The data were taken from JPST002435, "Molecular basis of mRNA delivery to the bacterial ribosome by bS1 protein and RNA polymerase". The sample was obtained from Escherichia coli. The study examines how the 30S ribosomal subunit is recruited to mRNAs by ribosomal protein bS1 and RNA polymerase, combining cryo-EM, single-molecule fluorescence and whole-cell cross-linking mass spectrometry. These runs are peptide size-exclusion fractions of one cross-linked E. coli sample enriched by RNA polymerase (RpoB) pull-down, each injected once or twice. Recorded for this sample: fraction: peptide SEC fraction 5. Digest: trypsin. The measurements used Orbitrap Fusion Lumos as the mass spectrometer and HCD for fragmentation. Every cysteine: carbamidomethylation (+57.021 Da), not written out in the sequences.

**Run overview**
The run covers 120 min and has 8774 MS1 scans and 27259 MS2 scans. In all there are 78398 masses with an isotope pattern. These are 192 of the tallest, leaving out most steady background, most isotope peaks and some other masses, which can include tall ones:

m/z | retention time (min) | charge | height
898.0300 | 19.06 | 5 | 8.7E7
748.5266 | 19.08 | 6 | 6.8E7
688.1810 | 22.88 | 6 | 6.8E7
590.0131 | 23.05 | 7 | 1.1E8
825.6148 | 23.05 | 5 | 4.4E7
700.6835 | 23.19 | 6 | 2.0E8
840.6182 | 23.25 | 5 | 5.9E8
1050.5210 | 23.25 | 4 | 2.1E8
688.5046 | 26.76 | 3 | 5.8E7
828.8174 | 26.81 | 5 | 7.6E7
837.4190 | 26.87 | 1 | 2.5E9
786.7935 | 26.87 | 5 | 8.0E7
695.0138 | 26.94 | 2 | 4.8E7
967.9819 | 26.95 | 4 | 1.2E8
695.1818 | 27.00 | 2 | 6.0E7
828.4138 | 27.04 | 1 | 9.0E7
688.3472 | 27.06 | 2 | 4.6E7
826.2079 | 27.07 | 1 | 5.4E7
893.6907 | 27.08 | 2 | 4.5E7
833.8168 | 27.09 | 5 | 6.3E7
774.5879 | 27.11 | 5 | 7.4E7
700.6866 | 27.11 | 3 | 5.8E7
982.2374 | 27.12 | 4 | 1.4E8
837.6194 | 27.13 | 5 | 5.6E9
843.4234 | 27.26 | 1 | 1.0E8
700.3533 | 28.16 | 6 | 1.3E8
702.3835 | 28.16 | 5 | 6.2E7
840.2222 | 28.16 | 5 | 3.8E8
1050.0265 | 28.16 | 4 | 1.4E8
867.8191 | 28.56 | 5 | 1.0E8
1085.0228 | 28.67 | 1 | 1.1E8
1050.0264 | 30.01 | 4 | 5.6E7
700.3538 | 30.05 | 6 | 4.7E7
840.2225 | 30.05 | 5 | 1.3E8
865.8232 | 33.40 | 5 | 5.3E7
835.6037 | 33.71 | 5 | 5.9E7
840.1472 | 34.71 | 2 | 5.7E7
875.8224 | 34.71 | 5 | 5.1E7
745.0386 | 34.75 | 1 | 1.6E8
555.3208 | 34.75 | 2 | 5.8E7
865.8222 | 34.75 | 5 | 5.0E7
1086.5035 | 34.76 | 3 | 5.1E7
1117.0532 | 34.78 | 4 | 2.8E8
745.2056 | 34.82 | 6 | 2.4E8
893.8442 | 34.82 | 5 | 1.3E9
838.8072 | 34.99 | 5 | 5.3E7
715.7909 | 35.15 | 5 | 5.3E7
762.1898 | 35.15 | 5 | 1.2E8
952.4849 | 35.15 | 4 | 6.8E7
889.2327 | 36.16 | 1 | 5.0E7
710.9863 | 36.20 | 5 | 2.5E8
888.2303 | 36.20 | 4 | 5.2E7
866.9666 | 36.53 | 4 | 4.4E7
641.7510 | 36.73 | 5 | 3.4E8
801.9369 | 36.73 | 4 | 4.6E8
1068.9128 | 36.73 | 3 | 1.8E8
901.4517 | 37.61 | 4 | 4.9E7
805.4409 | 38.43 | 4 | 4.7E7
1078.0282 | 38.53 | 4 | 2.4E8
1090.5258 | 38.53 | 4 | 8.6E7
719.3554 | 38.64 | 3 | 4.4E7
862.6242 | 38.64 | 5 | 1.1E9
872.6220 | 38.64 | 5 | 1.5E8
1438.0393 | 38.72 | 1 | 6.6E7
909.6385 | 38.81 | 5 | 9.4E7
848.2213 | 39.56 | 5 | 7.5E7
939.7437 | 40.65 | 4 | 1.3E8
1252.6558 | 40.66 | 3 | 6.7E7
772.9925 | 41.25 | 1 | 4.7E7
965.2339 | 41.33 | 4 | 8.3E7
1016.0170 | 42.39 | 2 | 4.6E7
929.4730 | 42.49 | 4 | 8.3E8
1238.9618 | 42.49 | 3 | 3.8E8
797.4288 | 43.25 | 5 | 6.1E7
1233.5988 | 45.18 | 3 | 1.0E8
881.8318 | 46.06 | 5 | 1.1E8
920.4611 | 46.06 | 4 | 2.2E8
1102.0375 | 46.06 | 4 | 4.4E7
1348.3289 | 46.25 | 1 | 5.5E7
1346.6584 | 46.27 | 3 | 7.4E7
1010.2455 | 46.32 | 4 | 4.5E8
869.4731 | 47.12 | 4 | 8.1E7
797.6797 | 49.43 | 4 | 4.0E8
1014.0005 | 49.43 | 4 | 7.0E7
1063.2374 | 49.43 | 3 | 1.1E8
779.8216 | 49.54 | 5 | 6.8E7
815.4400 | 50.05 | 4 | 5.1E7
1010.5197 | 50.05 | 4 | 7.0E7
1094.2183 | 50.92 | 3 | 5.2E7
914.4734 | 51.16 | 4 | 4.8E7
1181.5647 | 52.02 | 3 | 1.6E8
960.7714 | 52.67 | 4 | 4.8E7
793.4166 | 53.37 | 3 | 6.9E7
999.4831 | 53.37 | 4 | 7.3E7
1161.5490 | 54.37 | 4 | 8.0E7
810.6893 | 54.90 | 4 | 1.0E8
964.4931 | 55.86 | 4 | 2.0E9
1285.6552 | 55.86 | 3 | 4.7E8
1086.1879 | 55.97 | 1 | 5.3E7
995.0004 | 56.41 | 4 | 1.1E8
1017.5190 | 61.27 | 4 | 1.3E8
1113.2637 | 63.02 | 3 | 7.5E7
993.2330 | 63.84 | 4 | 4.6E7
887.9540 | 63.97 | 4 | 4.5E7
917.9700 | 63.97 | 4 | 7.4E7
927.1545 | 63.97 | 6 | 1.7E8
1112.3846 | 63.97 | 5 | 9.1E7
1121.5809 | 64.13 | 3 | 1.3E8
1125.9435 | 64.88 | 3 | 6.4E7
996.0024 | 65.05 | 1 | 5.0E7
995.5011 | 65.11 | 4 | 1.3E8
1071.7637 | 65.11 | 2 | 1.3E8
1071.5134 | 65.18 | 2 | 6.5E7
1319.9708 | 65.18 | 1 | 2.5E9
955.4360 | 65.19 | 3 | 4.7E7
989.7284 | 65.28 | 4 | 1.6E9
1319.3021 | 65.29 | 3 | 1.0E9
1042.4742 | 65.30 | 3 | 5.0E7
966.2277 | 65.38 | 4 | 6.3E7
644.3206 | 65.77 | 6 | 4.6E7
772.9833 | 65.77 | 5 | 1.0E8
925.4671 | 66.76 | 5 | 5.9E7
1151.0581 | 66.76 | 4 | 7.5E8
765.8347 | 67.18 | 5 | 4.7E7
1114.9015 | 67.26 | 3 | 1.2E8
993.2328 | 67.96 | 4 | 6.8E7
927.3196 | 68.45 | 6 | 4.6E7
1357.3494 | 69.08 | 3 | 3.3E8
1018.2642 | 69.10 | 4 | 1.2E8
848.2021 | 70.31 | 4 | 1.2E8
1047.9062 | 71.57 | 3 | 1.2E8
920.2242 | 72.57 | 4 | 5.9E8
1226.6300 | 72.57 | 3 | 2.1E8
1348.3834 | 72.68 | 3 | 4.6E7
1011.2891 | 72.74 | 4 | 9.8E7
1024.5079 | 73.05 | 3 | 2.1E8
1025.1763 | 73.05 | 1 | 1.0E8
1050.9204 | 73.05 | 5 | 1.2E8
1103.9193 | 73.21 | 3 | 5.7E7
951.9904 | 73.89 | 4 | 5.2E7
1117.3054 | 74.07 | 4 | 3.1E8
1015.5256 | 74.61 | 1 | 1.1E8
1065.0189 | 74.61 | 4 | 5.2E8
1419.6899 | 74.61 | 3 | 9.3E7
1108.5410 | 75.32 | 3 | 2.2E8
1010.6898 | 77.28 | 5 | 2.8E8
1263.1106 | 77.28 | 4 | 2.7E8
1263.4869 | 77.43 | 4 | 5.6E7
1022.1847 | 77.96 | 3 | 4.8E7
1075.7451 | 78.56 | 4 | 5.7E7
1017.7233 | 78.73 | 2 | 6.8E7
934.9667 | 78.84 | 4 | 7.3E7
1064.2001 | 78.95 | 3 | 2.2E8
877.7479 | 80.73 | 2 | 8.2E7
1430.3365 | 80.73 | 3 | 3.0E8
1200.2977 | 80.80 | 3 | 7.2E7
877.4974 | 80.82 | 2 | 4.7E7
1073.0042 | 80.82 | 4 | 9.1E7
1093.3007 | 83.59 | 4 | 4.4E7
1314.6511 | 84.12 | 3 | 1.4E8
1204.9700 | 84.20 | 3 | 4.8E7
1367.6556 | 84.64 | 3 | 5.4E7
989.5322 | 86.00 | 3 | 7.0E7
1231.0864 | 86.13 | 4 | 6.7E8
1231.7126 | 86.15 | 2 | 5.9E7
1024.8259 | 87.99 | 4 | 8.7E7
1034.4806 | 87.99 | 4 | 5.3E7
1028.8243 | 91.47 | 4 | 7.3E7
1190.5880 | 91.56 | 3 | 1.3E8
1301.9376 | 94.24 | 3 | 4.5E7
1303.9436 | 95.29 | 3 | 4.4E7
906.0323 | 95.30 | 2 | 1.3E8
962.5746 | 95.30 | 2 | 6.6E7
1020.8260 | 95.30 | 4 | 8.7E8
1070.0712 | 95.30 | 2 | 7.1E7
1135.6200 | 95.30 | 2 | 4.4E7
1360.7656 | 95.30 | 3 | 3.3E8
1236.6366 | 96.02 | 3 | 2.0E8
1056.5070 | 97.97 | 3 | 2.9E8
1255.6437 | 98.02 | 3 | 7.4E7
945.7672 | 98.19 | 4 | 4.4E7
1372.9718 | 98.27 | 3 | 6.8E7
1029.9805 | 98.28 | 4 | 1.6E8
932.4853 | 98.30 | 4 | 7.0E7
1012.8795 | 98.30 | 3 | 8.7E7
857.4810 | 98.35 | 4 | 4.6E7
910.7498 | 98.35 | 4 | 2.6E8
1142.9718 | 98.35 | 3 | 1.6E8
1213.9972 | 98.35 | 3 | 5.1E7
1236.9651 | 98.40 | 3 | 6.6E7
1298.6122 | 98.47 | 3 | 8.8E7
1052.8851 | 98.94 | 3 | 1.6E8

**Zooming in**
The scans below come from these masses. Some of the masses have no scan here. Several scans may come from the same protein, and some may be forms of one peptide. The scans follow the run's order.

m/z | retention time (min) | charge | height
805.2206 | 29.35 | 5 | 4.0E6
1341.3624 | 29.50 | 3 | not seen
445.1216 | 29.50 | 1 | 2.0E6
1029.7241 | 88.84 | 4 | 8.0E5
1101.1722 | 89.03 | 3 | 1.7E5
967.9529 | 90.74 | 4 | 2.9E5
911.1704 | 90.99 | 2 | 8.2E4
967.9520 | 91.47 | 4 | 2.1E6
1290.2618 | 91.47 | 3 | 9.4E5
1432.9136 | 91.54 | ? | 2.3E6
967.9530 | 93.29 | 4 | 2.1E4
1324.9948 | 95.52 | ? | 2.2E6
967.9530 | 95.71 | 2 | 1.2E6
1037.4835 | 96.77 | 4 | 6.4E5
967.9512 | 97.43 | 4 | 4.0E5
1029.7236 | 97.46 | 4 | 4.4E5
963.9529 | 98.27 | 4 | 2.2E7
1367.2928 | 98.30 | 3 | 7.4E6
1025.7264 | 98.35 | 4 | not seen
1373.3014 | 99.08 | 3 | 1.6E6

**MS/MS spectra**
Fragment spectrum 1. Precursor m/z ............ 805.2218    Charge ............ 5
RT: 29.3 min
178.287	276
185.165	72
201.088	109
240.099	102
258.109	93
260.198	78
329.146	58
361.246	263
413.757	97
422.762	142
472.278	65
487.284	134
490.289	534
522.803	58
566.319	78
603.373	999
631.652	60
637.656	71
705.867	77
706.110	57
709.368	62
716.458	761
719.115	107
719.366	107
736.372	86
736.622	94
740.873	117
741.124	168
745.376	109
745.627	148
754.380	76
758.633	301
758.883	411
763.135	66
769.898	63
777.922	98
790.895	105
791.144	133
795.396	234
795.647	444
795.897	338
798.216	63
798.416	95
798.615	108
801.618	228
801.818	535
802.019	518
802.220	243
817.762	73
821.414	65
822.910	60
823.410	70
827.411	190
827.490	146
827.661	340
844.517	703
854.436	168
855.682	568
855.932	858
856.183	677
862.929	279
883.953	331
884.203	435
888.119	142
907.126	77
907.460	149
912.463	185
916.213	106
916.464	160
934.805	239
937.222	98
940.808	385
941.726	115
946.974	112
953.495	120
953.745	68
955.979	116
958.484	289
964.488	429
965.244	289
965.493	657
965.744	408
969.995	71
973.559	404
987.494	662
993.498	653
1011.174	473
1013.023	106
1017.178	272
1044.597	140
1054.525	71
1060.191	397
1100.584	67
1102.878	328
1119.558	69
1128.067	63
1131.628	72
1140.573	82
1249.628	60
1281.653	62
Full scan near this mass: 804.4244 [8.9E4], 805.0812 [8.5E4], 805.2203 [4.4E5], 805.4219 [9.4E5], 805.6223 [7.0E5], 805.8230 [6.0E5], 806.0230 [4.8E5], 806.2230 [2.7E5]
Top candidate: VKESLEQRPDVEQADVSITEAHVTGTASAEQLIETIK (confident, 98%)
Protein: Copper-exporting P-type ATPase (copA, Q8XD24)
Ion assignments:
201.088 → EA internal
240.099 → EQ-18 internal
258.109 → EQ internal
260.198 → y2
329.146 → EQA internal
361.246 → y3
413.757 → y7-18(2+)
422.762 → y7(2+)
472.278 → y4-18
487.284 → y8(2+)
490.289 → y4
522.803 → y9(2+)
566.319 → y10(2+)
603.373 → y5
637.656 → b17(3+)
705.867 → b12(2+)
716.458 → y6
769.898 → b13(2+)
801.618 → precursor-18(5+)
801.818 → precursor-17(5+)
802.019 → precursor-17(5+) isotope
802.220 → precursor-17(5+) 2nd isotope
821.414 → b22(3+)
827.490 → y7-17
844.517 → y7
854.436 → b23(3+)
862.929 → b15(2+)
888.119 → b24(3+)
907.126 → b25(3+)
907.460 → b25(3+) isotope
912.463 → b16(2+)
940.808 → b26(3+)
946.974 → b17-18(2+)
955.979 → b17(2+)
964.488 → b27(3+)
973.559 → y8
993.498 → b28(3+)
1017.178 → b29(3+)
1044.597 → y9
1054.525 → b19-17(2+)
1060.191 → b30(3+)
1102.878 → b31(3+)
1131.628 → y10
1140.573 → b32(3+)

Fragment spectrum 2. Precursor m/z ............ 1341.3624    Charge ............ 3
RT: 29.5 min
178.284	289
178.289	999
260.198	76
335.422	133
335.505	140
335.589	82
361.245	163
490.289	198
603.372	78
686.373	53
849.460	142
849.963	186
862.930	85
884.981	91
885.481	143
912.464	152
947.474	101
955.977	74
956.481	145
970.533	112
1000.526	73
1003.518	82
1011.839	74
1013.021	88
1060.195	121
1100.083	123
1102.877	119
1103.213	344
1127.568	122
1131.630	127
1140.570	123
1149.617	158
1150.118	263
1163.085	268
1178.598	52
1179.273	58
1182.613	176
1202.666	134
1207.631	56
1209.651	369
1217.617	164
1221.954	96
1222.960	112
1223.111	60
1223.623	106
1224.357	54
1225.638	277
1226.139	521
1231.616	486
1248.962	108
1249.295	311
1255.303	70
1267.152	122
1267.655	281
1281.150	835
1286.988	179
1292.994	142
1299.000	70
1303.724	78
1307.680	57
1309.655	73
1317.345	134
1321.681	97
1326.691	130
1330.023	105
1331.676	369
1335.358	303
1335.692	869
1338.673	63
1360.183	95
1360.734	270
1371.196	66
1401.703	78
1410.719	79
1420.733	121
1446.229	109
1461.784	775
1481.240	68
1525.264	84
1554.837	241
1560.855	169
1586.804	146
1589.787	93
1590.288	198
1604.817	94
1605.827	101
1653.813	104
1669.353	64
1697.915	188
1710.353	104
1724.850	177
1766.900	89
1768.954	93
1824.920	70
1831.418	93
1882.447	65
Same neutral mass as scan 1, at another charge and at about the same time. The peaks in common include scan 1's b15(2+), b16(2+), b17(2+), y2, y3, y4, y5 and y10.
Top candidate: VKESLEQRPDVEQADVSITEAHVTGTASAEQLIETIK (confident, 99%)
Protein: Copper-exporting P-type ATPase (copA, Q8XD24)
Ion assignments:
260.198 → y2
361.245 → y3
490.289 → y4
603.372 → y5
686.373 → b6
849.460 → y16(2+)
849.963 → y16(2+) isotope
862.930 → b15(2+)
884.981 → y17(2+)
885.481 → y17(2+) isotope
912.464 → b16(2+)
947.474 → b17-17(2+)
955.977 → b17(2+)
956.481 → b17(2+) isotope
970.533 → b8
1003.518 → b18-18(2+)
1100.083 → y21(2+)
1127.568 → b20(2+)
1131.630 → y10
1149.617 → y22(2+)
1150.118 → y22(2+) isotope
1163.085 → b21(2+)
1182.613 → b10
1202.666 → y11
1223.111 → b22-17(2+)
1231.616 → b22(2+)
1281.150 → b23(2+)
1303.724 → y12
1331.676 → b24(2+)
1335.358 → precursor-18(3+)
1335.692 → precursor-17(3+)
1360.183 → b25(2+)
1360.734 → y13
1371.196 → y26(2+)
1401.703 → b26-18(2+)
1410.719 → b12
1420.733 → y27(2+)
1446.229 → b27(2+)
1461.784 → y14
1481.240 → b28-17(2+)
1525.264 → b29(2+)
1560.855 → y15
1589.787 → b30(2+)
1590.288 → b30(2+) isotope
1604.817 → y30(2+)
1653.813 → b31(2+)
1697.915 → y16
1710.353 → b32(2+)
1724.850 → b15
1766.900 → b33(2+)
1768.954 → y17
1824.920 → y34-17(2+)
1831.418 → b34(2+)

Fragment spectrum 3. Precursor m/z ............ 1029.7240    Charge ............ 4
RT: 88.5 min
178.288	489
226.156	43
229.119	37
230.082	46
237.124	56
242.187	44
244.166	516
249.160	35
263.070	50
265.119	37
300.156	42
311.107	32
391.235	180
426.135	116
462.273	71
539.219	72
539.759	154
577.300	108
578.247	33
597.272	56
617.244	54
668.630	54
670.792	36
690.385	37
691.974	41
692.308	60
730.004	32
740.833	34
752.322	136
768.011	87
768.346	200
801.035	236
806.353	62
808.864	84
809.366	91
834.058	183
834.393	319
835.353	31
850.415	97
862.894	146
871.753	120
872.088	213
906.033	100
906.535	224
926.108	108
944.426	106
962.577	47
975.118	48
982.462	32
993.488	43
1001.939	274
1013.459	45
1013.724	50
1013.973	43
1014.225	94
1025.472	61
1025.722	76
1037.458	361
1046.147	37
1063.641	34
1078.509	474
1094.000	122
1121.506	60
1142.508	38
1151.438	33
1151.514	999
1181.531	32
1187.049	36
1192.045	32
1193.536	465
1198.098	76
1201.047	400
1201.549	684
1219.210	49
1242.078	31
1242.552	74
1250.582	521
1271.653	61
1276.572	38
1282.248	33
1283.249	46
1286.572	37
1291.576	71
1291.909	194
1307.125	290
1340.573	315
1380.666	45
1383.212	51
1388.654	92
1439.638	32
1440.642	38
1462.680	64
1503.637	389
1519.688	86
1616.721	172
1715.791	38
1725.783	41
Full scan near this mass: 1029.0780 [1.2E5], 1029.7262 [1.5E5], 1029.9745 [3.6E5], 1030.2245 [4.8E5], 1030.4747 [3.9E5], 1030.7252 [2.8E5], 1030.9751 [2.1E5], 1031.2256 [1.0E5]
Top candidate: TYLN(-17.03)GDHVTHPDFMLYDALDVVLYM(+15.99)DPMCLDAFPK (leaning, 65%)
Protein: Glutathione S-transferase class-mu 26 kDa isozyme (P08515, Schistosoma japonicum), if the peptide is right
Ion assignments:
226.156 → y2-18
229.119 → LD internal
237.124 → a2
244.166 → y2
263.070 → M(+15.99)D internal
265.119 → b2
300.156 → DAL internal
311.107 → YM(+15.99) internal
391.235 → y3
426.135 → YM(+15.99)D internal
462.273 → y4
539.219 → LYM(+15.99)D internal
539.759 → y9(2+)
577.300 → y5
597.272 → y10(2+)
617.244 → PMCLD internal
670.792 → y11(2+)
690.385 → y6
691.974 → b18(3+)
692.308 → b18(3+) isotope
740.833 → b13(2+)
752.322 → y12(2+)
768.011 → b20(3+)
768.346 → b20(3+) isotope
801.035 → b21(3+)
806.353 → b14(2+)
808.864 → y13(2+)
809.366 → y13(2+) isotope
834.058 → b22(3+)
834.393 → b22(3+) isotope
850.415 → y7
862.894 → b15(2+)
871.753 → b23(3+)
872.088 → b23(3+) isotope
926.108 → b24(3+)
944.426 → b16(2+)
975.118 → b25(3+)
1001.939 → b17(2+)
1013.459 → b26(3+)
1013.724 → precursor-64(4+)
1013.973 → precursor-64(4+) isotope
1014.225 → precursor-64(4+) 2nd isotope
1025.472 → precursor-17(4+)
1025.722 → precursor-17(4+) isotope
1037.458 → b18(2+)
1078.509 → y9
1094.000 → b19(2+)
1121.506 → b10
1142.508 → b20-18(2+)
1151.514 → b20(2+)
1192.045 → b21-18(2+)
1193.536 → y10
1201.047 → b21(2+)
1201.549 → b21(2+) isotope
1242.078 → b22-17(2+)
1242.552 → b32(3+)
1250.582 → b22(2+)
1276.572 → y11-64
1291.576 → b33(3+)
1291.909 → b33(3+) isotope
1307.125 → b23(2+)
1340.573 → y11
1388.654 → b24(2+)
1439.638 → y12-64
1440.642 → y12-64 isotope
1503.637 → y12
1519.688 → b26(2+)
1616.721 → y13
1715.791 → y14

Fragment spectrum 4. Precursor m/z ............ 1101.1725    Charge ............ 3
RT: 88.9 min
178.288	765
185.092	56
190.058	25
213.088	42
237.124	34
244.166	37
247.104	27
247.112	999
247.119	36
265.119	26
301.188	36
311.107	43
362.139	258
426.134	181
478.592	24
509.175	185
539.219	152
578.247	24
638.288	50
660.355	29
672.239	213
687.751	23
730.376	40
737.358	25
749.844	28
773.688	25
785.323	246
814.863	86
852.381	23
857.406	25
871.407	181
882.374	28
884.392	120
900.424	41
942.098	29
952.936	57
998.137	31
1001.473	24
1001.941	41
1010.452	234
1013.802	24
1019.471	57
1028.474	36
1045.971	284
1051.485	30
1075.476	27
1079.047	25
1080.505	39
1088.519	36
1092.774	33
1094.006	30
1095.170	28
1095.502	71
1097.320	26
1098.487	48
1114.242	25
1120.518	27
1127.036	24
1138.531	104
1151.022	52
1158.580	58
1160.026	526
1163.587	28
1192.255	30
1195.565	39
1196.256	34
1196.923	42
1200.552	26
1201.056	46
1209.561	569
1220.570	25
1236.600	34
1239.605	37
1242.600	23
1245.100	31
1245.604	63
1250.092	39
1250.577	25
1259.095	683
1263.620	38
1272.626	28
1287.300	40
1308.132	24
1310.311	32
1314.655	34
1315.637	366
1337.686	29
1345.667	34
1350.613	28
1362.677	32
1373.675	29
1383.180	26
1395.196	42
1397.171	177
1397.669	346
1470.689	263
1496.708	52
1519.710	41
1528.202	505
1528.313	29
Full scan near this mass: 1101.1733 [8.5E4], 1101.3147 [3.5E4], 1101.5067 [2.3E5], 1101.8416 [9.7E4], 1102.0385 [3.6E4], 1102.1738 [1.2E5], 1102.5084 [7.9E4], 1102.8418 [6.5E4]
Top candidate: TYLNGDHVTHPDFMLYDALDVVLYM(+15.99)DPM (confident, 99%)
Protein: Glutathione S-transferase class-mu 26 kDa isozyme (P08515, Schistosoma japonicum)
Ion assignments:
185.092 → PD-28 internal
213.088 → PD internal
237.124 → a2
247.112 → y2
265.119 → b2
311.107 → YM(+15.99) internal
362.139 → y3
426.134 → YM(+15.99)D internal
509.175 → y4
539.219 → LYM(+15.99)D internal
672.239 → y5
785.323 → y6
814.863 → b14(2+)
871.407 → b15(2+)
884.392 → y7
900.424 → b8
952.936 → b16(2+)
1001.473 → b9
1001.941 → b17-17(2+)
1010.452 → b17(2+)
1045.971 → b18(2+)
1094.006 → b19-17(2+)
1095.170 → precursor-18(3+)
1095.502 → precursor-17(3+)
1098.487 → y9
1120.518 → b10-18
1138.531 → b10
1151.022 → y19(2+)
1160.026 → b20(2+)
1200.552 → b21-18(2+)
1201.056 → b21-17(2+)
1209.561 → b21(2+)
1250.092 → b22-18(2+)
1250.577 → b22-17(2+)
1259.095 → b22(2+)
1315.637 → b23(2+)
1350.613 → b12
1397.171 → b24(2+)
1397.669 → b24(2+) isotope
1470.689 → b25(2+)
1496.708 → y13-64
1528.202 → b26(2+)

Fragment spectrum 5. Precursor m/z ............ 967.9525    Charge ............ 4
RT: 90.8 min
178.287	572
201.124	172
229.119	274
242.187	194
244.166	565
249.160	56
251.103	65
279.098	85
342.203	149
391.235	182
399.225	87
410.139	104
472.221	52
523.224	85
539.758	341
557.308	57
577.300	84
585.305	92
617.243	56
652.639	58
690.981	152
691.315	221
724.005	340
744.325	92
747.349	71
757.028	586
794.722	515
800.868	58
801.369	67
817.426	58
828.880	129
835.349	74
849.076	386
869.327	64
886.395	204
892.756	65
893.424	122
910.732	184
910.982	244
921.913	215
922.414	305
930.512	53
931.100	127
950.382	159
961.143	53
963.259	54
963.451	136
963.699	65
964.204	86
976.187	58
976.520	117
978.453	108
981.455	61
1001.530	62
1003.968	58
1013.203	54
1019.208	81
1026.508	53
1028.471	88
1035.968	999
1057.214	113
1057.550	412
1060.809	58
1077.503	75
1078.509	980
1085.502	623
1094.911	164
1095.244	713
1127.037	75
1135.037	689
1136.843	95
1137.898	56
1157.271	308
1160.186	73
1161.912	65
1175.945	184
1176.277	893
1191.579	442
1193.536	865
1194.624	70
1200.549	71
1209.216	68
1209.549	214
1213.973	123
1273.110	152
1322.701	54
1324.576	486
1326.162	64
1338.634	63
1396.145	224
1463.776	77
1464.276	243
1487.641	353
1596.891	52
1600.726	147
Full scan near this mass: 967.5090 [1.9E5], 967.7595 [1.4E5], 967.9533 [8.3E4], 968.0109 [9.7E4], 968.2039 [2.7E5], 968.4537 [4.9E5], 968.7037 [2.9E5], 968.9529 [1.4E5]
Top candidate: LNGDHVTHPDFM(+15.99)LYDALDVVLYMDPMCLDAFPK (fairly confident, 95%)
Protein: Glutathione S-transferase class-mu 26 kDa isozyme (P08515, Schistosoma japonicum)
Ion assignments:
201.124 → VT internal
229.119 → LD internal
244.166 → y2
251.103 → YD-28 internal
279.098 → YD internal
391.235 → y3
399.225 → ALDV internal
410.139 → DFM(+15.99) internal
523.224 → DFM(+15.99)L internal
539.758 → y9(2+)
577.300 → y5
617.243 → PMCLD internal
652.639 → b17(3+)
690.981 → b18(3+)
691.315 → b18(3+) isotope
724.005 → b19(3+)
744.325 → y12(2+)
747.349 → b13(2+)
757.028 → b20(3+)
794.722 → b21(3+)
800.868 → y13(2+)
801.369 → y13(2+) isotope
828.880 → b14(2+)
849.076 → b22(3+)
886.395 → b15(2+)
892.756 → b23(3+)
921.913 → b16(2+)
922.414 → b16(2+) isotope
931.100 → b24(3+)
963.451 → b25(3+)
963.699 → precursor-17(4+)
978.453 → b17(2+)
981.455 → y8
1035.968 → b18(2+)
1078.509 → y9
1085.502 → b19(2+)
1135.037 → b20(2+)
1160.186 → b30(3+)
1191.579 → b21(2+)
1193.536 → y10
1209.216 → b31(3+)
1209.549 → b31(3+) isotope
1273.110 → b22(2+)
1324.576 → y11
1338.634 → b23(2+)
1396.145 → b24(2+)
1487.641 → y12
1600.726 → y13

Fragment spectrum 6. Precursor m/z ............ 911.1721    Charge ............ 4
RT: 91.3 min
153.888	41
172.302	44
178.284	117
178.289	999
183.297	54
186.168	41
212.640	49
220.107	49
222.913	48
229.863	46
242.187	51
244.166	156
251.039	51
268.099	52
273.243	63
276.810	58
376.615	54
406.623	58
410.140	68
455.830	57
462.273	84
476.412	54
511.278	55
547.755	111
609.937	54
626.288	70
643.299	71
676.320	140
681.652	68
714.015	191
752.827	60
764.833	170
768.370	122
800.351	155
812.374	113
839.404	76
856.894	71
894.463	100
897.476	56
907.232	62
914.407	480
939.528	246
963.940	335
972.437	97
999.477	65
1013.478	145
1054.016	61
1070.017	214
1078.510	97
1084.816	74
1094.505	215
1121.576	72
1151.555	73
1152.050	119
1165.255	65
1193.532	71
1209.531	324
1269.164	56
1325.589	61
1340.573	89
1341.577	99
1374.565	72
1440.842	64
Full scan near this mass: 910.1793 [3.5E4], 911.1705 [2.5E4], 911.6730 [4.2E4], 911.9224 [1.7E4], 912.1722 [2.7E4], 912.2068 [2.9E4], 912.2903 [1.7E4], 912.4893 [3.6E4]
Top candidate: GDHVTHPDFMLYDALDVVLYMDPM(+15.99)CLDAFPK (fairly confident, 85%)
Protein: Glutathione S-transferase class-mu 26 kDa isozyme (P08515, Schistosoma japonicum)
Ion assignments:
244.166 → y2
410.140 → YMD internal
462.273 → y4
547.755 → y9(2+)
609.937 → b16(3+)
764.833 → b13(2+)
800.351 → b14(2+)
856.894 → b15(2+)
914.407 → b16(2+)
963.940 → b17(2+)
1013.478 → b18(2+)
1070.017 → b19(2+)
1094.505 → y9
1151.555 → b20(2+)
1152.050 → b20(2+) isotope
1209.531 → y10
1340.573 → y11
1341.577 → y11 isotope

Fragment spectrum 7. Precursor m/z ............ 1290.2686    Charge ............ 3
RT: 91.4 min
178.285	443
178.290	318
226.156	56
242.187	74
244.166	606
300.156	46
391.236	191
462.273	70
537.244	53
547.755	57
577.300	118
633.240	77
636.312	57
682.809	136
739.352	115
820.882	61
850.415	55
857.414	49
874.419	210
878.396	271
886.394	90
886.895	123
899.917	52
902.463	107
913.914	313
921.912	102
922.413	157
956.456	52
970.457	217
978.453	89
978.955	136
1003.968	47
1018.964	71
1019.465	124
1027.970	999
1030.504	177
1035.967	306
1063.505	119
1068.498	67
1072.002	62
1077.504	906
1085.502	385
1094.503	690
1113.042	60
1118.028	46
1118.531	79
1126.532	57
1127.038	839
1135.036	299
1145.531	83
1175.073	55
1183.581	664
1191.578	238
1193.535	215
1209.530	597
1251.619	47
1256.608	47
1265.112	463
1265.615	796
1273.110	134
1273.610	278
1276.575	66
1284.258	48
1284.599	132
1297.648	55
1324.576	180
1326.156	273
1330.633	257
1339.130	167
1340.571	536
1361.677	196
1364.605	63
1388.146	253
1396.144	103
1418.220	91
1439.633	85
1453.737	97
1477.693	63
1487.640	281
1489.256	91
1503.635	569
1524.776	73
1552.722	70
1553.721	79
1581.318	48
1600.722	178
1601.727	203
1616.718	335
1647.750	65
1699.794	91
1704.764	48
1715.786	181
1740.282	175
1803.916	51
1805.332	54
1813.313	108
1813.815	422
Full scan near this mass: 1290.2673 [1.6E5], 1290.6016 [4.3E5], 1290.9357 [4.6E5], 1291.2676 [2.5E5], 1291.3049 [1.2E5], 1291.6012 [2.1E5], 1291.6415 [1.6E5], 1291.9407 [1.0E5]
The same neutral mass as scan 5, in a different charge state. A modification may sit on another residue here, which would move the fragments between the two sites. Recurring here: scan 5's y2, y3 and y5.
Top candidate: LNGDHVTHPDFMLYDALDVVLYMDPM(+15.99)CLDAFPK (fairly confident, 95%)
Protein: Glutathione S-transferase class-mu 26 kDa isozyme (P08515, Schistosoma japonicum)
Ion assignments:
226.156 → y2-18
244.166 → y2
300.156 → DAL internal
391.236 → y3
462.273 → y4
537.244 → b5
547.755 → y9(2+)
577.300 → y5
633.240 → PM(+15.99)CLD internal
636.312 → b6
682.809 → b12(2+)
739.352 → b13(2+)
820.882 → b14(2+)
850.415 → y7
874.419 → b8
878.396 → b15(2+)
913.914 → b16(2+)
970.457 → b17(2+)
1018.964 → b18-18(2+)
1019.465 → b18-17(2+)
1027.970 → b18(2+)
1030.504 → y9-64
1077.504 → b19(2+)
1094.503 → y9
1118.028 → b20-18(2+)
1118.531 → b20-17(2+)
1127.038 → b20(2+)
1145.531 → y10-64
1175.073 → b21-17(2+)
1183.581 → b21(2+)
1209.530 → y10
1256.608 → b22-17(2+)
1265.112 → b22(2+)
1265.615 → b22(2+) isotope
1276.575 → y11-64
1284.258 → precursor-18(3+)
1284.599 → precursor-17(3+)
1330.633 → b23(2+)
1340.571 → y11
1364.605 → b12
1388.146 → b24(2+)
1439.633 → y12-64
1477.693 → b13
1503.635 → y12
1552.722 → y13-64
1553.721 → y13-64 isotope
1616.718 → y13
1715.786 → y14
1813.313 → b31(2+)
1813.815 → b31(2+) isotope

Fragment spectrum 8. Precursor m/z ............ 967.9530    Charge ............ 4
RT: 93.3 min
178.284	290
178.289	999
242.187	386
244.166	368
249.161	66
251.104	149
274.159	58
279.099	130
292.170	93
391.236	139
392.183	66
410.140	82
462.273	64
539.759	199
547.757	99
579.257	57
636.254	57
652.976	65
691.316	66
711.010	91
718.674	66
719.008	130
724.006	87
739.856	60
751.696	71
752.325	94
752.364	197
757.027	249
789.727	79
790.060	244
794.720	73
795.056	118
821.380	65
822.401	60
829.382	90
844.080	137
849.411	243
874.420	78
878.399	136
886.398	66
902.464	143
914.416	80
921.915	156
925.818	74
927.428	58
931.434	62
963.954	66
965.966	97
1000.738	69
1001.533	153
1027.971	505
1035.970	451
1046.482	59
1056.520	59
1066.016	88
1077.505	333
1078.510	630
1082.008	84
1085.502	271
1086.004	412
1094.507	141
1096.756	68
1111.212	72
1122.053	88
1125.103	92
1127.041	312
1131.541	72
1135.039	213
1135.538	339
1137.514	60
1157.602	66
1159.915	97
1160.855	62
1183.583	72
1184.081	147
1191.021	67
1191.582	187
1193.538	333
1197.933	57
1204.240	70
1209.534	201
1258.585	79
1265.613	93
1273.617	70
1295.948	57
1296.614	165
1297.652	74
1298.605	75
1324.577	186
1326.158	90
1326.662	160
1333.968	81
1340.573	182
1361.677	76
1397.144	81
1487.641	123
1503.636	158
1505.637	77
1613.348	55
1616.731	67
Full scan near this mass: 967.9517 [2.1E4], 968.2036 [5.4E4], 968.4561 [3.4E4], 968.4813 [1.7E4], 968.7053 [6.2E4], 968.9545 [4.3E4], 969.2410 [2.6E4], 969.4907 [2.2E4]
Same neutral mass as scan 7, at another charge, but 2 min later. A modification may sit on another residue here, which would move the fragments between the two sites. Shared peaks include scan 7's b8, y2, y3 and y4.
Top candidate: LNGDHVTHPDFM(+15.99)LYDALDVVLYMDPMCLDAFPK (tentative, 60%); alternatively LNGDHVTHPDFMLYDALDVVLYM(+15.99)DPMCLDAFPK (doubtful, 25%)
Localization is not certain.
Protein: Glutathione S-transferase class-mu 26 kDa isozyme (P08515, Schistosoma japonicum)
Ion assignments (top candidate):
244.166 → y2
391.236 → y3
392.183 → LYD internal
410.140 → DFM(+15.99) internal
462.273 → y4
539.759 → y9(2+)
724.006 → b19(3+)
757.027 → b20(3+)
794.720 → b21(3+)
795.056 → b21(3+) isotope
874.420 → b8
886.398 → b15(2+)
921.915 → b16(2+)
1035.970 → b18(2+)
1078.510 → y9
1085.502 → b19(2+)
1086.004 → b19(2+) isotope
1135.039 → b20(2+)
1135.538 → b20(2+) isotope
1191.582 → b21(2+)
1193.538 → y10
1324.577 → y11
1487.641 → y12

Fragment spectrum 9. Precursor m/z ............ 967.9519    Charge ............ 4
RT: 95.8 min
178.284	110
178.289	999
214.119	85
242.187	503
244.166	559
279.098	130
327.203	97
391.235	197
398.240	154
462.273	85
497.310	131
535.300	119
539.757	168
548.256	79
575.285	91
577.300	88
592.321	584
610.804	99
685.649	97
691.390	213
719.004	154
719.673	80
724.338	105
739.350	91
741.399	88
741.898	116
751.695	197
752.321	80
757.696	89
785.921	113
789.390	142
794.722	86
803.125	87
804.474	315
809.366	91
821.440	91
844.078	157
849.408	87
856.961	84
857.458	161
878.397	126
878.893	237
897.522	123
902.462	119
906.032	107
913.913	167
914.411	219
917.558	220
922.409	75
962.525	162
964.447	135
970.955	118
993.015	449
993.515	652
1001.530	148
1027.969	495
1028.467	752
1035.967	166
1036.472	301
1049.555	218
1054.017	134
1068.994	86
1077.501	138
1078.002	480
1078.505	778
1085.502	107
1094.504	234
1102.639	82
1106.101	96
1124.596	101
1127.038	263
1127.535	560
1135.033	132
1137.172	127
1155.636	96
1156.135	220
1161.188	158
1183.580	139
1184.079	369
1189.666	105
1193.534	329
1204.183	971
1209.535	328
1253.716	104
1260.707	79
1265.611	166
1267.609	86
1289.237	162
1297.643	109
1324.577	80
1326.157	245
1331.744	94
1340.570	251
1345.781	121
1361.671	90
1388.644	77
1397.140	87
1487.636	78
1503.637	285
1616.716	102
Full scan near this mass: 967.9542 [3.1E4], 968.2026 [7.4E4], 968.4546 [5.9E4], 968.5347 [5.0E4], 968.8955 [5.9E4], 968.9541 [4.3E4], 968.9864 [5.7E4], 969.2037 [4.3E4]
Same precursor as scan 5, but 5 min later. A modification may sit on another residue here, which would move the fragments between the two sites. Recurring here: scan 5's y2, y3, y5, y9, y9(2+) and y10.
Top candidate: LNGDHVTHPDFMLYDALDVVLYM(+15.99)DPMCLDAFPK (fairly confident, 90%)
Protein: Glutathione S-transferase class-mu 26 kDa isozyme (P08515, Schistosoma japonicum)
Ion assignments:
244.166 → y2
391.235 → y3
462.273 → y4
539.757 → y9(2+)
577.300 → y5
685.649 → b18(3+)
739.350 → b13(2+)
751.695 → b20(3+)
752.321 → y12(2+)
789.390 → b21(3+)
878.397 → b15(2+)
878.893 → b15(2+) isotope
913.913 → b16(2+)
914.411 → b16(2+) isotope
1027.969 → b18(2+)
1028.467 → b18(2+) isotope
1068.994 → b19-17(2+)
1077.501 → b19(2+)
1078.505 → y9
1127.038 → b20(2+)
1127.535 → b20(2+) isotope
1183.580 → b21(2+)
1184.079 → b21(2+) isotope
1193.534 → y10
1340.570 → y11
1503.637 → y12
1616.716 → y13

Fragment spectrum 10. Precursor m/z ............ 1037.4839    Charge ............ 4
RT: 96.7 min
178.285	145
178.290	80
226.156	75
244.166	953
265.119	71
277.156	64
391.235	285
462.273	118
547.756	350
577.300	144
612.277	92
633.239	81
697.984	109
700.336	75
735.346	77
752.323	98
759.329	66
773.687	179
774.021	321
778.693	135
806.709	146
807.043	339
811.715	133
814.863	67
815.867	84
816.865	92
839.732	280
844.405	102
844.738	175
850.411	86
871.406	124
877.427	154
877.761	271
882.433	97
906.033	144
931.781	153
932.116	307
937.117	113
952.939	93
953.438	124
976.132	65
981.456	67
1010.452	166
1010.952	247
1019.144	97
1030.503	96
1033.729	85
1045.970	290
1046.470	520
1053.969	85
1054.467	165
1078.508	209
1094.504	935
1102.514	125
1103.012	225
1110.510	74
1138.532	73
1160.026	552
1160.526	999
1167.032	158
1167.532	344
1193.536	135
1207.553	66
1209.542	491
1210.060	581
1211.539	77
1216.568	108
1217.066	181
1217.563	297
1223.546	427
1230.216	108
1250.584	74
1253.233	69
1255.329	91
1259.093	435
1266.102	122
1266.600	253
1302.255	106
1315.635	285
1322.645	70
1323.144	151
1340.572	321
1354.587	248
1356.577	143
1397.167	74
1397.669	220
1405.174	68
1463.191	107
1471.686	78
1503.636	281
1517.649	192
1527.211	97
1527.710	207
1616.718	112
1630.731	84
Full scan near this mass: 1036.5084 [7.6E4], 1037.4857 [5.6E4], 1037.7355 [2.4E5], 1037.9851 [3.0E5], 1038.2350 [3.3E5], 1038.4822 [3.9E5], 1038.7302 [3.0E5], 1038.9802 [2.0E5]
Top candidate: not identified

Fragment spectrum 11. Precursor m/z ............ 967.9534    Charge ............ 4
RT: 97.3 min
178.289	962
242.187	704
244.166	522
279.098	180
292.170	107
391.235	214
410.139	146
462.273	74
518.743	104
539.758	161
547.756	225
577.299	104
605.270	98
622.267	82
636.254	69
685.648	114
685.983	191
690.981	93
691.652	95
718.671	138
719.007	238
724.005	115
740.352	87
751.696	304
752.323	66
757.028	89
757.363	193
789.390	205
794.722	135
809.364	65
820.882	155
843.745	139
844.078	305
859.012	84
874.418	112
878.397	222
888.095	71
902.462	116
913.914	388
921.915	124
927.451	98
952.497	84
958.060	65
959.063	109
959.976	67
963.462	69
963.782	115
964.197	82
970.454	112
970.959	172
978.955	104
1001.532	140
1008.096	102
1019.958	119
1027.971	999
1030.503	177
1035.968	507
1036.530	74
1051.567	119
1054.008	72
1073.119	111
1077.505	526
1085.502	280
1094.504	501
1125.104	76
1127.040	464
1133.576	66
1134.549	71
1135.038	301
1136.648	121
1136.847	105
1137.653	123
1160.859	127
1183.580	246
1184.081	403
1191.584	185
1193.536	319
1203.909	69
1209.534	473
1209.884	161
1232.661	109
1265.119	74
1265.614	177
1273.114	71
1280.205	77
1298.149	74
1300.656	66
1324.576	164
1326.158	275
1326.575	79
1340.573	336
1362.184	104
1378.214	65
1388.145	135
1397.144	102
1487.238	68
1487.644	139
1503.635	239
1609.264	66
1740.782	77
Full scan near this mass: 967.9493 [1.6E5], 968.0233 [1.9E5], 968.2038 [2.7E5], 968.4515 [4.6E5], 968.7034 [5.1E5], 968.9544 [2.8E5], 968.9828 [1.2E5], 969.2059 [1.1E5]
The same neutral mass as scan 7, in a different charge state, but 6 min later. The peaks in common include that scan's y3, y4, y5, y9, y9(2+), y10, y11 and y12.
Top candidate: LNGDHVTHPDFMLYDALDVVLYMDPM(+15.99)CLDAFPK (fairly confident, 95%)
Protein: Glutathione S-transferase class-mu 26 kDa isozyme (P08515, Schistosoma japonicum)
Ion assignments:
244.166 → y2
391.235 → y3
410.139 → YMD internal
462.273 → y4
547.756 → y9(2+)
577.299 → y5
605.270 → y10(2+)
685.648 → b18(3+)
685.983 → b18(3+) isotope
718.671 → b19(3+)
719.007 → b19(3+) isotope
751.696 → b20(3+)
752.323 → y12(2+)
789.390 → b21(3+)
820.882 → b14(2+)
843.745 → b22(3+)
844.078 → b22(3+) isotope
874.418 → b8
878.397 → b15(2+)
913.914 → b16(2+)
970.454 → b17(2+)
970.959 → b17(2+) isotope
1027.971 → b18(2+)
1030.503 → y9-64
1077.505 → b19(2+)
1094.504 → y9
1127.040 → b20(2+)
1183.580 → b21(2+)
1184.081 → b21(2+) isotope
1209.534 → y10
1265.119 → b22(2+)
1265.614 → b22(2+) isotope
1340.573 → y11
1388.145 → b24(2+)
1503.635 → y12

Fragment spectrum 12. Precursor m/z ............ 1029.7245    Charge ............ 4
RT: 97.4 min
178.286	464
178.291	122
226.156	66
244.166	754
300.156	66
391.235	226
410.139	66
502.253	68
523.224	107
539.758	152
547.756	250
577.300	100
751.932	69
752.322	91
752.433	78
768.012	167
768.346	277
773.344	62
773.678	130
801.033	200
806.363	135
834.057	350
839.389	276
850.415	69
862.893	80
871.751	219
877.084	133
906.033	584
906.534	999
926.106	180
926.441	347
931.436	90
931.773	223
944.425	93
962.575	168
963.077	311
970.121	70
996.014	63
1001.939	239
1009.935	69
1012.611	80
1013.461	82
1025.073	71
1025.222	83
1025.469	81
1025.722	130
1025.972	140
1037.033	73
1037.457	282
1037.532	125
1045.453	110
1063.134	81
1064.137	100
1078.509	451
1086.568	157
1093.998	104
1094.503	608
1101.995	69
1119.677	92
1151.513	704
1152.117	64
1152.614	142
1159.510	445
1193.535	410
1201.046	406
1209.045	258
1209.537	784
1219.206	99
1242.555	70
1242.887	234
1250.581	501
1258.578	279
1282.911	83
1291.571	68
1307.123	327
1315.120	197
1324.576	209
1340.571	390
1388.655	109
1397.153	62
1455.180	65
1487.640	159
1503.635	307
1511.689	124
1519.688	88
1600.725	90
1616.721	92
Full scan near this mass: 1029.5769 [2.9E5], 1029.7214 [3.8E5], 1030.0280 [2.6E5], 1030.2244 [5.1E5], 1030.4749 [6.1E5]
Top candidate: TYLN(-17.03)GDHVTHPDFMLYDALDVVLYMDPM(+15.99)CLDAFPK (tentative, 50%); alternatively TYLN(-17.03)GDHVTHPDFMLYDALDVVLYM(+15.99)DPMCLDAFPK (doubtful, 10%)
Localization is not certain.
Protein: Glutathione S-transferase class-mu 26 kDa isozyme (P08515, Schistosoma japonicum), if the peptide is right
Ion assignments (top candidate):
226.156 → y2-18
244.166 → y2
300.156 → DAL internal
391.235 → y3
410.139 → YMD internal
523.224 → MLYD internal
547.756 → y9(2+)
577.300 → y5
752.322 → y12(2+)
768.012 → b20(3+)
768.346 → b20(3+) isotope
801.033 → b21(3+)
834.057 → b22(3+)
850.415 → y7
862.893 → b15(2+)
871.751 → b23(3+)
926.106 → b24(3+)
926.441 → b24(3+) isotope
944.425 → b16(2+)
1001.939 → b17(2+)
1025.222 → precursor-18(4+)
1025.469 → precursor-17(4+)
1025.722 → precursor-17(4+) isotope
1025.972 → precursor-17(4+) 2nd isotope
1037.457 → b18(2+)
1093.998 → b19(2+)
1094.503 → y9
1151.513 → b20(2+)
1201.046 → b21(2+)
1209.537 → y10
1242.555 → b32(3+)
1242.887 → b32(3+) isotope
1250.581 → b22(2+)
1291.571 → b33(3+)
1307.123 → b23(2+)
1340.571 → y11
1388.655 → b24(2+)
1503.635 → y12
1511.689 → b26(2+)
1616.721 → y13

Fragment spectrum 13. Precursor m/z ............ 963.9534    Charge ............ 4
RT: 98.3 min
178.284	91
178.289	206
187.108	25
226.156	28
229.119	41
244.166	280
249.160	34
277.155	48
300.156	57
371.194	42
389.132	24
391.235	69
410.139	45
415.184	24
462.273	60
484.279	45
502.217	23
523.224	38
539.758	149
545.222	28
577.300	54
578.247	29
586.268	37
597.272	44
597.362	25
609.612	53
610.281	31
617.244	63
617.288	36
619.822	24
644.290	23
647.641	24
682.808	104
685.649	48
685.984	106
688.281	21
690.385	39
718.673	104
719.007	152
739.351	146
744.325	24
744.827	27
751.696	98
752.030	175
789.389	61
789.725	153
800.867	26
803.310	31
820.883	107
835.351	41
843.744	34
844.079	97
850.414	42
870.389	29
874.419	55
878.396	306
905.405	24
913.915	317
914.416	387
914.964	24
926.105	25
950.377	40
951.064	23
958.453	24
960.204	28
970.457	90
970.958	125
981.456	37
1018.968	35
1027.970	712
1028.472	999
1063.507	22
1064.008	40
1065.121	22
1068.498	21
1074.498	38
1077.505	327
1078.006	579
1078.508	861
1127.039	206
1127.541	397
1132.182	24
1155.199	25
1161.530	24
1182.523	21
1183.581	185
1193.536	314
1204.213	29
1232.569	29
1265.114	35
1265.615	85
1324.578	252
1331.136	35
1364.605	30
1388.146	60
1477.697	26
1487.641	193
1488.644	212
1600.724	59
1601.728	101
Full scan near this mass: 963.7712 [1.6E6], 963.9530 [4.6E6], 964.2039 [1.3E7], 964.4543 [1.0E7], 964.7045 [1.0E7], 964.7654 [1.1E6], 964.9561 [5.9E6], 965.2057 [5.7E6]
Against scan 9, the neutral mass is about 15.99 Da lighter. The peaks in common include that scan's b21(3+), y2, y3, y4, y5, y9, y9(2+) and y10. Moved by the same mass, divided by the ion's charge: that scan's y11 to 1324.578, y12 to 1487.641, y12(2+) to 744.325, y13 to 1600.724.
Top candidate: LNGDHVTHPDFMLYDALDVVLYMDPMCLDAFPK (confident, 99%)
Protein: Glutathione S-transferase class-mu 26 kDa isozyme (P08515, Schistosoma japonicum)
Ion assignments:
226.156 → y2-18
229.119 → LD internal
244.166 → y2
249.160 → LY-28 internal
277.155 → LY internal
300.156 → DAL internal
389.132 → PMC internal
391.235 → y3
410.139 → YMD internal
415.184 → DALD internal
462.273 → y4
502.217 → PMCL internal
523.224 → MLYD internal
539.758 → y9(2+)
577.300 → y5
597.272 → y10(2+)
609.612 → b16(3+)
617.244 → PMCLD internal
617.288 → b11(2+)
682.808 → b12(2+)
685.649 → b18(3+)
685.984 → b18(3+) isotope
688.281 → PMCLDA internal
690.385 → y6
718.673 → b19(3+)
719.007 → b19(3+) isotope
739.351 → b13(2+)
744.325 → y12(2+)
744.827 → y12(2+) isotope
751.696 → b20(3+)
752.030 → b20(3+) isotope
789.389 → b21(3+)
789.725 → b21(3+) isotope
800.867 → y13(2+)
820.883 → b14(2+)
843.744 → b22(3+)
844.079 → b22(3+) isotope
850.414 → y7
874.419 → b8
878.396 → b15(2+)
905.405 → b16-17(2+)
913.915 → b16(2+)
914.416 → b16(2+) isotope
970.457 → b17(2+)
970.958 → b17(2+) isotope
981.456 → y8
1018.968 → b18-18(2+)
1027.970 → b18(2+)
1028.472 → b18(2+) isotope
1068.498 → b10-18
1077.505 → b19(2+)
1078.006 → b19(2+) isotope
1078.508 → y9
1127.039 → b20(2+)
1127.541 → b20(2+) isotope
1183.581 → b21(2+)
1193.536 → y10
1265.114 → b22(2+)
1265.615 → b22(2+) isotope
1324.578 → y11
1364.605 → b12
1388.146 → b24(2+)
1477.697 → b13
1487.641 → y12
1488.644 → y12 isotope
1600.724 → y13
1601.728 → y13 isotope

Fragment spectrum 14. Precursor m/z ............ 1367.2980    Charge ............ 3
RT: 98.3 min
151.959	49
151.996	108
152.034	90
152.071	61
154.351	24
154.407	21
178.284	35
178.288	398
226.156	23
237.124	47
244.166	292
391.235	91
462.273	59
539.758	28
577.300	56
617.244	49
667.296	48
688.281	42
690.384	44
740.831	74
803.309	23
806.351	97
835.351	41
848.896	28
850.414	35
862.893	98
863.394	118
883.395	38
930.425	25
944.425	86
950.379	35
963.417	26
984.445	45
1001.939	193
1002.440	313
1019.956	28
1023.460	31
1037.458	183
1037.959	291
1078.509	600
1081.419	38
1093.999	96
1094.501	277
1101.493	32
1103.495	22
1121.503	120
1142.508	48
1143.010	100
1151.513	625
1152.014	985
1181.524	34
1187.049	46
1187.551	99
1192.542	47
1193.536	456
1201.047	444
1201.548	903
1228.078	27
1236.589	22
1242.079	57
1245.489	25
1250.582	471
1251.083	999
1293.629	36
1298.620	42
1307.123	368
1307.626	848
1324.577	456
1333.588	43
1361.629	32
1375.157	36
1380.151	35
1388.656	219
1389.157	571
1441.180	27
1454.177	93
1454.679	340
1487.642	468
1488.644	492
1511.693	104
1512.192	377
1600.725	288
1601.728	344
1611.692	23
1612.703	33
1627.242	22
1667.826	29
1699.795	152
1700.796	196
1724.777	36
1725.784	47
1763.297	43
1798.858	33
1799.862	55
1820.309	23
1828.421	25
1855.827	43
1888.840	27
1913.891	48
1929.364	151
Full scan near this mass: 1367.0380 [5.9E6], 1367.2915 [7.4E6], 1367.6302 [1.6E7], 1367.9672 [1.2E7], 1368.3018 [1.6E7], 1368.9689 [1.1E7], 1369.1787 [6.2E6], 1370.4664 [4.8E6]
Relative to scan 13, the neutral mass is about 247.09 Da heavier. The two peak together, so the shorter may have broken off the longer in the ion source. Recurring here: that scan's y6, y7, y9, y9(2+), y10, y11, y12 and y13. Moved by the same mass, divided by the ion's charge: scan 13's b8 to 1121.503 (b10 here), b11(2+) to 740.831 (b13(2+) here), b12 to 1611.692 (b14 here), b12(2+) to 806.351 (b14(2+) here), b13 to 1724.777 (b15 here).
Top candidate: TYLN(-17.03)GDHVTHPDFMLYDALDVVLYMDPMCLDAFPK (leaning, 65%)
Protein: Glutathione S-transferase class-mu 26 kDa isozyme (P08515, Schistosoma japonicum), if the peptide is right
Ion assignments:
226.156 → y2-18
237.124 → a2
244.166 → y2
391.235 → y3
462.273 → y4
539.758 → y9(2+)
577.300 → y5
617.244 → PMCLD internal
667.296 → b12(2+)
688.281 → PMCLDA internal
690.384 → y6
740.831 → b13(2+)
806.351 → b14(2+)
850.414 → y7
862.893 → b15(2+)
863.394 → b15(2+) isotope
883.395 → b8
944.425 → b16(2+)
984.445 → b9
1001.939 → b17(2+)
1002.440 → b17(2+) isotope
1037.458 → b18(2+)
1037.959 → b18(2+) isotope
1078.509 → y9
1093.999 → b19(2+)
1103.495 → b10-18
1121.503 → b10
1142.508 → b20-18(2+)
1143.010 → b20-17(2+)
1151.513 → b20(2+)
1152.014 → b20(2+) isotope
1192.542 → b21-17(2+)
1193.536 → y10
1201.047 → b21(2+)
1201.548 → b21(2+) isotope
1236.589 → y21-17(2+)
1242.079 → b22-17(2+)
1250.582 → b22(2+)
1251.083 → b22(2+) isotope
1298.620 → b23-17(2+)
1307.123 → b23(2+)
1307.626 → b23(2+) isotope
1324.577 → y11
1333.588 → b12
1361.629 → precursor-17(3+)
1375.157 → y23-18(2+)
1380.151 → b24-17(2+)
1388.656 → b24(2+)
1389.157 → b24(2+) isotope
1454.177 → b25(2+)
1487.642 → y12
1488.644 → y12 isotope
1511.693 → b26(2+)
1600.725 → y13
1601.728 → y13 isotope
1611.692 → b14
1612.703 → b14 isotope
1699.795 → y14
1700.796 → y14 isotope
1724.777 → b15
1725.784 → b15 isotope
1798.858 → y15
1799.862 → y15 isotope
1913.891 → y16

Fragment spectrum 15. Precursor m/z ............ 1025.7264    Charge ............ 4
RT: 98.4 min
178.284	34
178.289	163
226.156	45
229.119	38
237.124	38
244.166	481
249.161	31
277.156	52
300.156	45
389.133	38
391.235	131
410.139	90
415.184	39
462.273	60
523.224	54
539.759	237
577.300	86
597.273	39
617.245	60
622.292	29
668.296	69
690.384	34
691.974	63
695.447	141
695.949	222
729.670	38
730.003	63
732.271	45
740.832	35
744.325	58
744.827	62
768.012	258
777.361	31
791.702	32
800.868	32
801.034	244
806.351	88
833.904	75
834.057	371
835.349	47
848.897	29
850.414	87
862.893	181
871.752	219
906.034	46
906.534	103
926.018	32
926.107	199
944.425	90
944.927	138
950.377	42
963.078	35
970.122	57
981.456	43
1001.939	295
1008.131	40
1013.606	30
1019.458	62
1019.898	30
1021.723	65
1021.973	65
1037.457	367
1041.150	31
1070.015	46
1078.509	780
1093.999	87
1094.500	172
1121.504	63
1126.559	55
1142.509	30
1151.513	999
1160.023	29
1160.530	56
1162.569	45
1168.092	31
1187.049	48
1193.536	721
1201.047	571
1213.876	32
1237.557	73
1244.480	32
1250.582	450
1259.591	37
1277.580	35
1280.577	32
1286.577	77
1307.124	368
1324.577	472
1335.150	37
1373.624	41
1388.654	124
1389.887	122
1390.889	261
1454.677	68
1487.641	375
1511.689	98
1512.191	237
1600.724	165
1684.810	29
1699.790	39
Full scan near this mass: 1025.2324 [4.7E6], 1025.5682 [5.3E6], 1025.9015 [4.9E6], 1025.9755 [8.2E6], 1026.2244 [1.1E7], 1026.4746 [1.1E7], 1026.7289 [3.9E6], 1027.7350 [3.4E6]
Relative to scan 13, the neutral mass is about 247.09 Da heavier. Recurring here: scan 13's y9(2+), y10, y10(2+), y11, y12, y12(2+), y13 and y13(2+). Moved by the same mass, divided by the ion's charge: scan 13's b8 to 1121.504 (b10 here), b11(2+) to 740.832 (b13(2+) here), b12(2+) to 806.351 (b14(2+) here), b13(2+) to 862.893 (b15(2+) here), b14(2+) to 944.425 (b16(2+) here).
Top candidate: TYLN(-17.03)GDHVTHPDFMLYDALDVVLYMDPMCLDAFPK (tentative, 60%)
Protein: Glutathione S-transferase class-mu 26 kDa isozyme (P08515, Schistosoma japonicum), if the peptide is right
Ion assignments:
226.156 → y2-18
229.119 → LD internal
237.124 → a2
244.166 → y2
249.161 → YL-28 internal
277.156 → YL internal
300.156 → DAL internal
389.133 → PMC internal
391.235 → y3
410.139 → YMD internal
415.184 → DALD internal
462.273 → y4
523.224 → MLYD internal
539.759 → y9(2+)
577.300 → y5
597.273 → y10(2+)
617.245 → PMCLD internal
668.296 → b17(3+)
690.384 → y6
691.974 → b18(3+)
729.670 → b19(3+)
730.003 → b19(3+) isotope
740.832 → b13(2+)
744.325 → y12(2+)
744.827 → y12(2+) isotope
768.012 → b20(3+)
800.868 → y13(2+)
801.034 → b21(3+)
806.351 → b14(2+)
834.057 → b22(3+)
850.414 → y7
862.893 → b15(2+)
871.752 → b23(3+)
926.107 → b24(3+)
944.425 → b16(2+)
944.927 → b16(2+) isotope
981.456 → y8
1001.939 → b17(2+)
1008.131 → b26(3+)
1037.457 → b18(2+)
1078.509 → y9
1093.999 → b19(2+)
1094.500 → b19(2+) isotope
1121.504 → b10
1142.509 → b20-18(2+)
1151.513 → b20(2+)
1193.536 → y10
1201.047 → b21(2+)
1250.582 → b22(2+)
1307.124 → b23(2+)
1324.577 → y11
1388.654 → b24(2+)
1487.641 → y12
1511.689 → b26(2+)
1512.191 → b26(2+) isotope
1600.724 → y13
1699.790 → y14

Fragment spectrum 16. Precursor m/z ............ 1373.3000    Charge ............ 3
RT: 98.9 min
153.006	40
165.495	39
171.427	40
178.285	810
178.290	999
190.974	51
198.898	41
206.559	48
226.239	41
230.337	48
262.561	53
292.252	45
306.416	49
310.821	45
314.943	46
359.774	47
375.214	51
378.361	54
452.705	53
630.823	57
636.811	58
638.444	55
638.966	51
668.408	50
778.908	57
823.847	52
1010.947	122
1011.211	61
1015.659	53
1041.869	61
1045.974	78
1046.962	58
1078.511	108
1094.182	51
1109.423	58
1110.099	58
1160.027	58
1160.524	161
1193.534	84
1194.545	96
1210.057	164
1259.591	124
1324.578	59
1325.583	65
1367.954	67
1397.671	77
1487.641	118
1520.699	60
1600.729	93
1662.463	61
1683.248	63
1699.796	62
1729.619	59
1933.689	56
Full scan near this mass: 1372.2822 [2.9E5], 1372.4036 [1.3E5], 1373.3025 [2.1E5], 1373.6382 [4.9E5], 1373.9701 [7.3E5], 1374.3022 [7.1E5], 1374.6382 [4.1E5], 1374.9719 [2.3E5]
Top candidate: TYLN(+0.98)GDHVTHPDFMLYDALDVVLYMDPMCLDAFPK (tentative, 45%)
Protein: Glutathione S-transferase class-mu 26 kDa isozyme (P08515, Schistosoma japonicum), if the peptide is right
Ion assignments:
1010.947 → b17(2+)
1078.511 → y9
1160.524 → b20(2+)
1193.534 → y10
1194.545 → y10 isotope
1210.057 → b21(2+)
1259.591 → b22(2+)
1324.578 → y11
1325.583 → y11 isotope
1397.671 → b24(2+)
1487.641 → y12
1520.699 → b26(2+)
1600.729 → y13
1699.796 → y14

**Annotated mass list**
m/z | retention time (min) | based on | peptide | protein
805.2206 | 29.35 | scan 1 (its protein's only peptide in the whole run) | VKESLEQRPDVEQADVSITEAHVTGTASAEQLIETIK | copA (rests on one peptide)
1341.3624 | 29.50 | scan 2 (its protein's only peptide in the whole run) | VKESLEQRPDVEQADVSITEAHVTGTASAEQLIETIK | copA (rests on one peptide)
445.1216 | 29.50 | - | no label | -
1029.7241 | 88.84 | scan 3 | TYLN(-17.03)GDHVTHPDFMLYDALDVVLYM(+15.99)DPMCLDAFPK (uncertain) | Glutathione S-transferase class-mu 26 kDa isozyme (P08515), if the peptide is right
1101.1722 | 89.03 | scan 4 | TYLNGDHVTHPDFMLYDALDVVLYM(+15.99)DPM | Glutathione S-transferase class-mu 26 kDa isozyme (P08515)
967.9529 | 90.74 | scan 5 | LNGDHVTHPDFM(+15.99)LYDALDVVLYMDPMCLDAFPK | Glutathione S-transferase class-mu 26 kDa isozyme (P08515)
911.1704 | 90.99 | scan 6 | GDHVTHPDFMLYDALDVVLYMDPM(+15.99)CLDAFPK | Glutathione S-transferase class-mu 26 kDa isozyme (P08515)
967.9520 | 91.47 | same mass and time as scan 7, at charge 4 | LNGDHVTHPDFMLYDALDVVLYMDPM(+15.99)CLDAFPK | Glutathione S-transferase class-mu 26 kDa isozyme (P08515)
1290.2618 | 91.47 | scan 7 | LNGDHVTHPDFMLYDALDVVLYMDPM(+15.99)CLDAFPK | Glutathione S-transferase class-mu 26 kDa isozyme (P08515)
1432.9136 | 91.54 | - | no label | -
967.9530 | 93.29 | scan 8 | LNGDHVTHPDFM(+15.99)LYDALDVVLYMDPMCLDAFPK (site uncertain) | Glutathione S-transferase class-mu 26 kDa isozyme (P08515)
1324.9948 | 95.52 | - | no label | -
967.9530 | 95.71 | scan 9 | LNGDHVTHPDFMLYDALDVVLYM(+15.99)DPMCLDAFPK | Glutathione S-transferase class-mu 26 kDa isozyme (P08515)
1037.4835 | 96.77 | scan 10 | no label | -
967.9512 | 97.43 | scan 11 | LNGDHVTHPDFMLYDALDVVLYMDPM(+15.99)CLDAFPK | Glutathione S-transferase class-mu 26 kDa isozyme (P08515)
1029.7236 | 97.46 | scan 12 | TYLN(-17.03)GDHVTHPDFMLYDALDVVLYMDPM(+15.99)CLDAFPK (only a guess) | Glutathione S-transferase class-mu 26 kDa isozyme (P08515), if the peptide is right
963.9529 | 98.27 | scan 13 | LNGDHVTHPDFMLYDALDVVLYMDPMCLDAFPK | Glutathione S-transferase class-mu 26 kDa isozyme (P08515)
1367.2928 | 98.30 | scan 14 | TYLN(-17.03)GDHVTHPDFMLYDALDVVLYMDPMCLDAFPK (uncertain) | Glutathione S-transferase class-mu 26 kDa isozyme (P08515), if the peptide is right
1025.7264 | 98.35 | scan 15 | TYLN(-17.03)GDHVTHPDFMLYDALDVVLYMDPMCLDAFPK (uncertain) | Glutathione S-transferase class-mu 26 kDa isozyme (P08515), if the peptide is right
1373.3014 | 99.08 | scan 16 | TYLN(+0.98)GDHVTHPDFMLYDALDVVLYMDPMCLDAFPK (only a guess) | Glutathione S-transferase class-mu 26 kDa isozyme (P08515), if the peptide is right

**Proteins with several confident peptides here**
- Scans 4, 5, 6, 7, 8, 9, 11 and 13: 3 peptides of Glutathione S-transferase class-mu 26 kDa isozyme (P08515, Schistosoma japonicum). These scans cover residues 141-175 of its 218 residues. Scans 3, 12, 14, 15 and 16 may belong here too.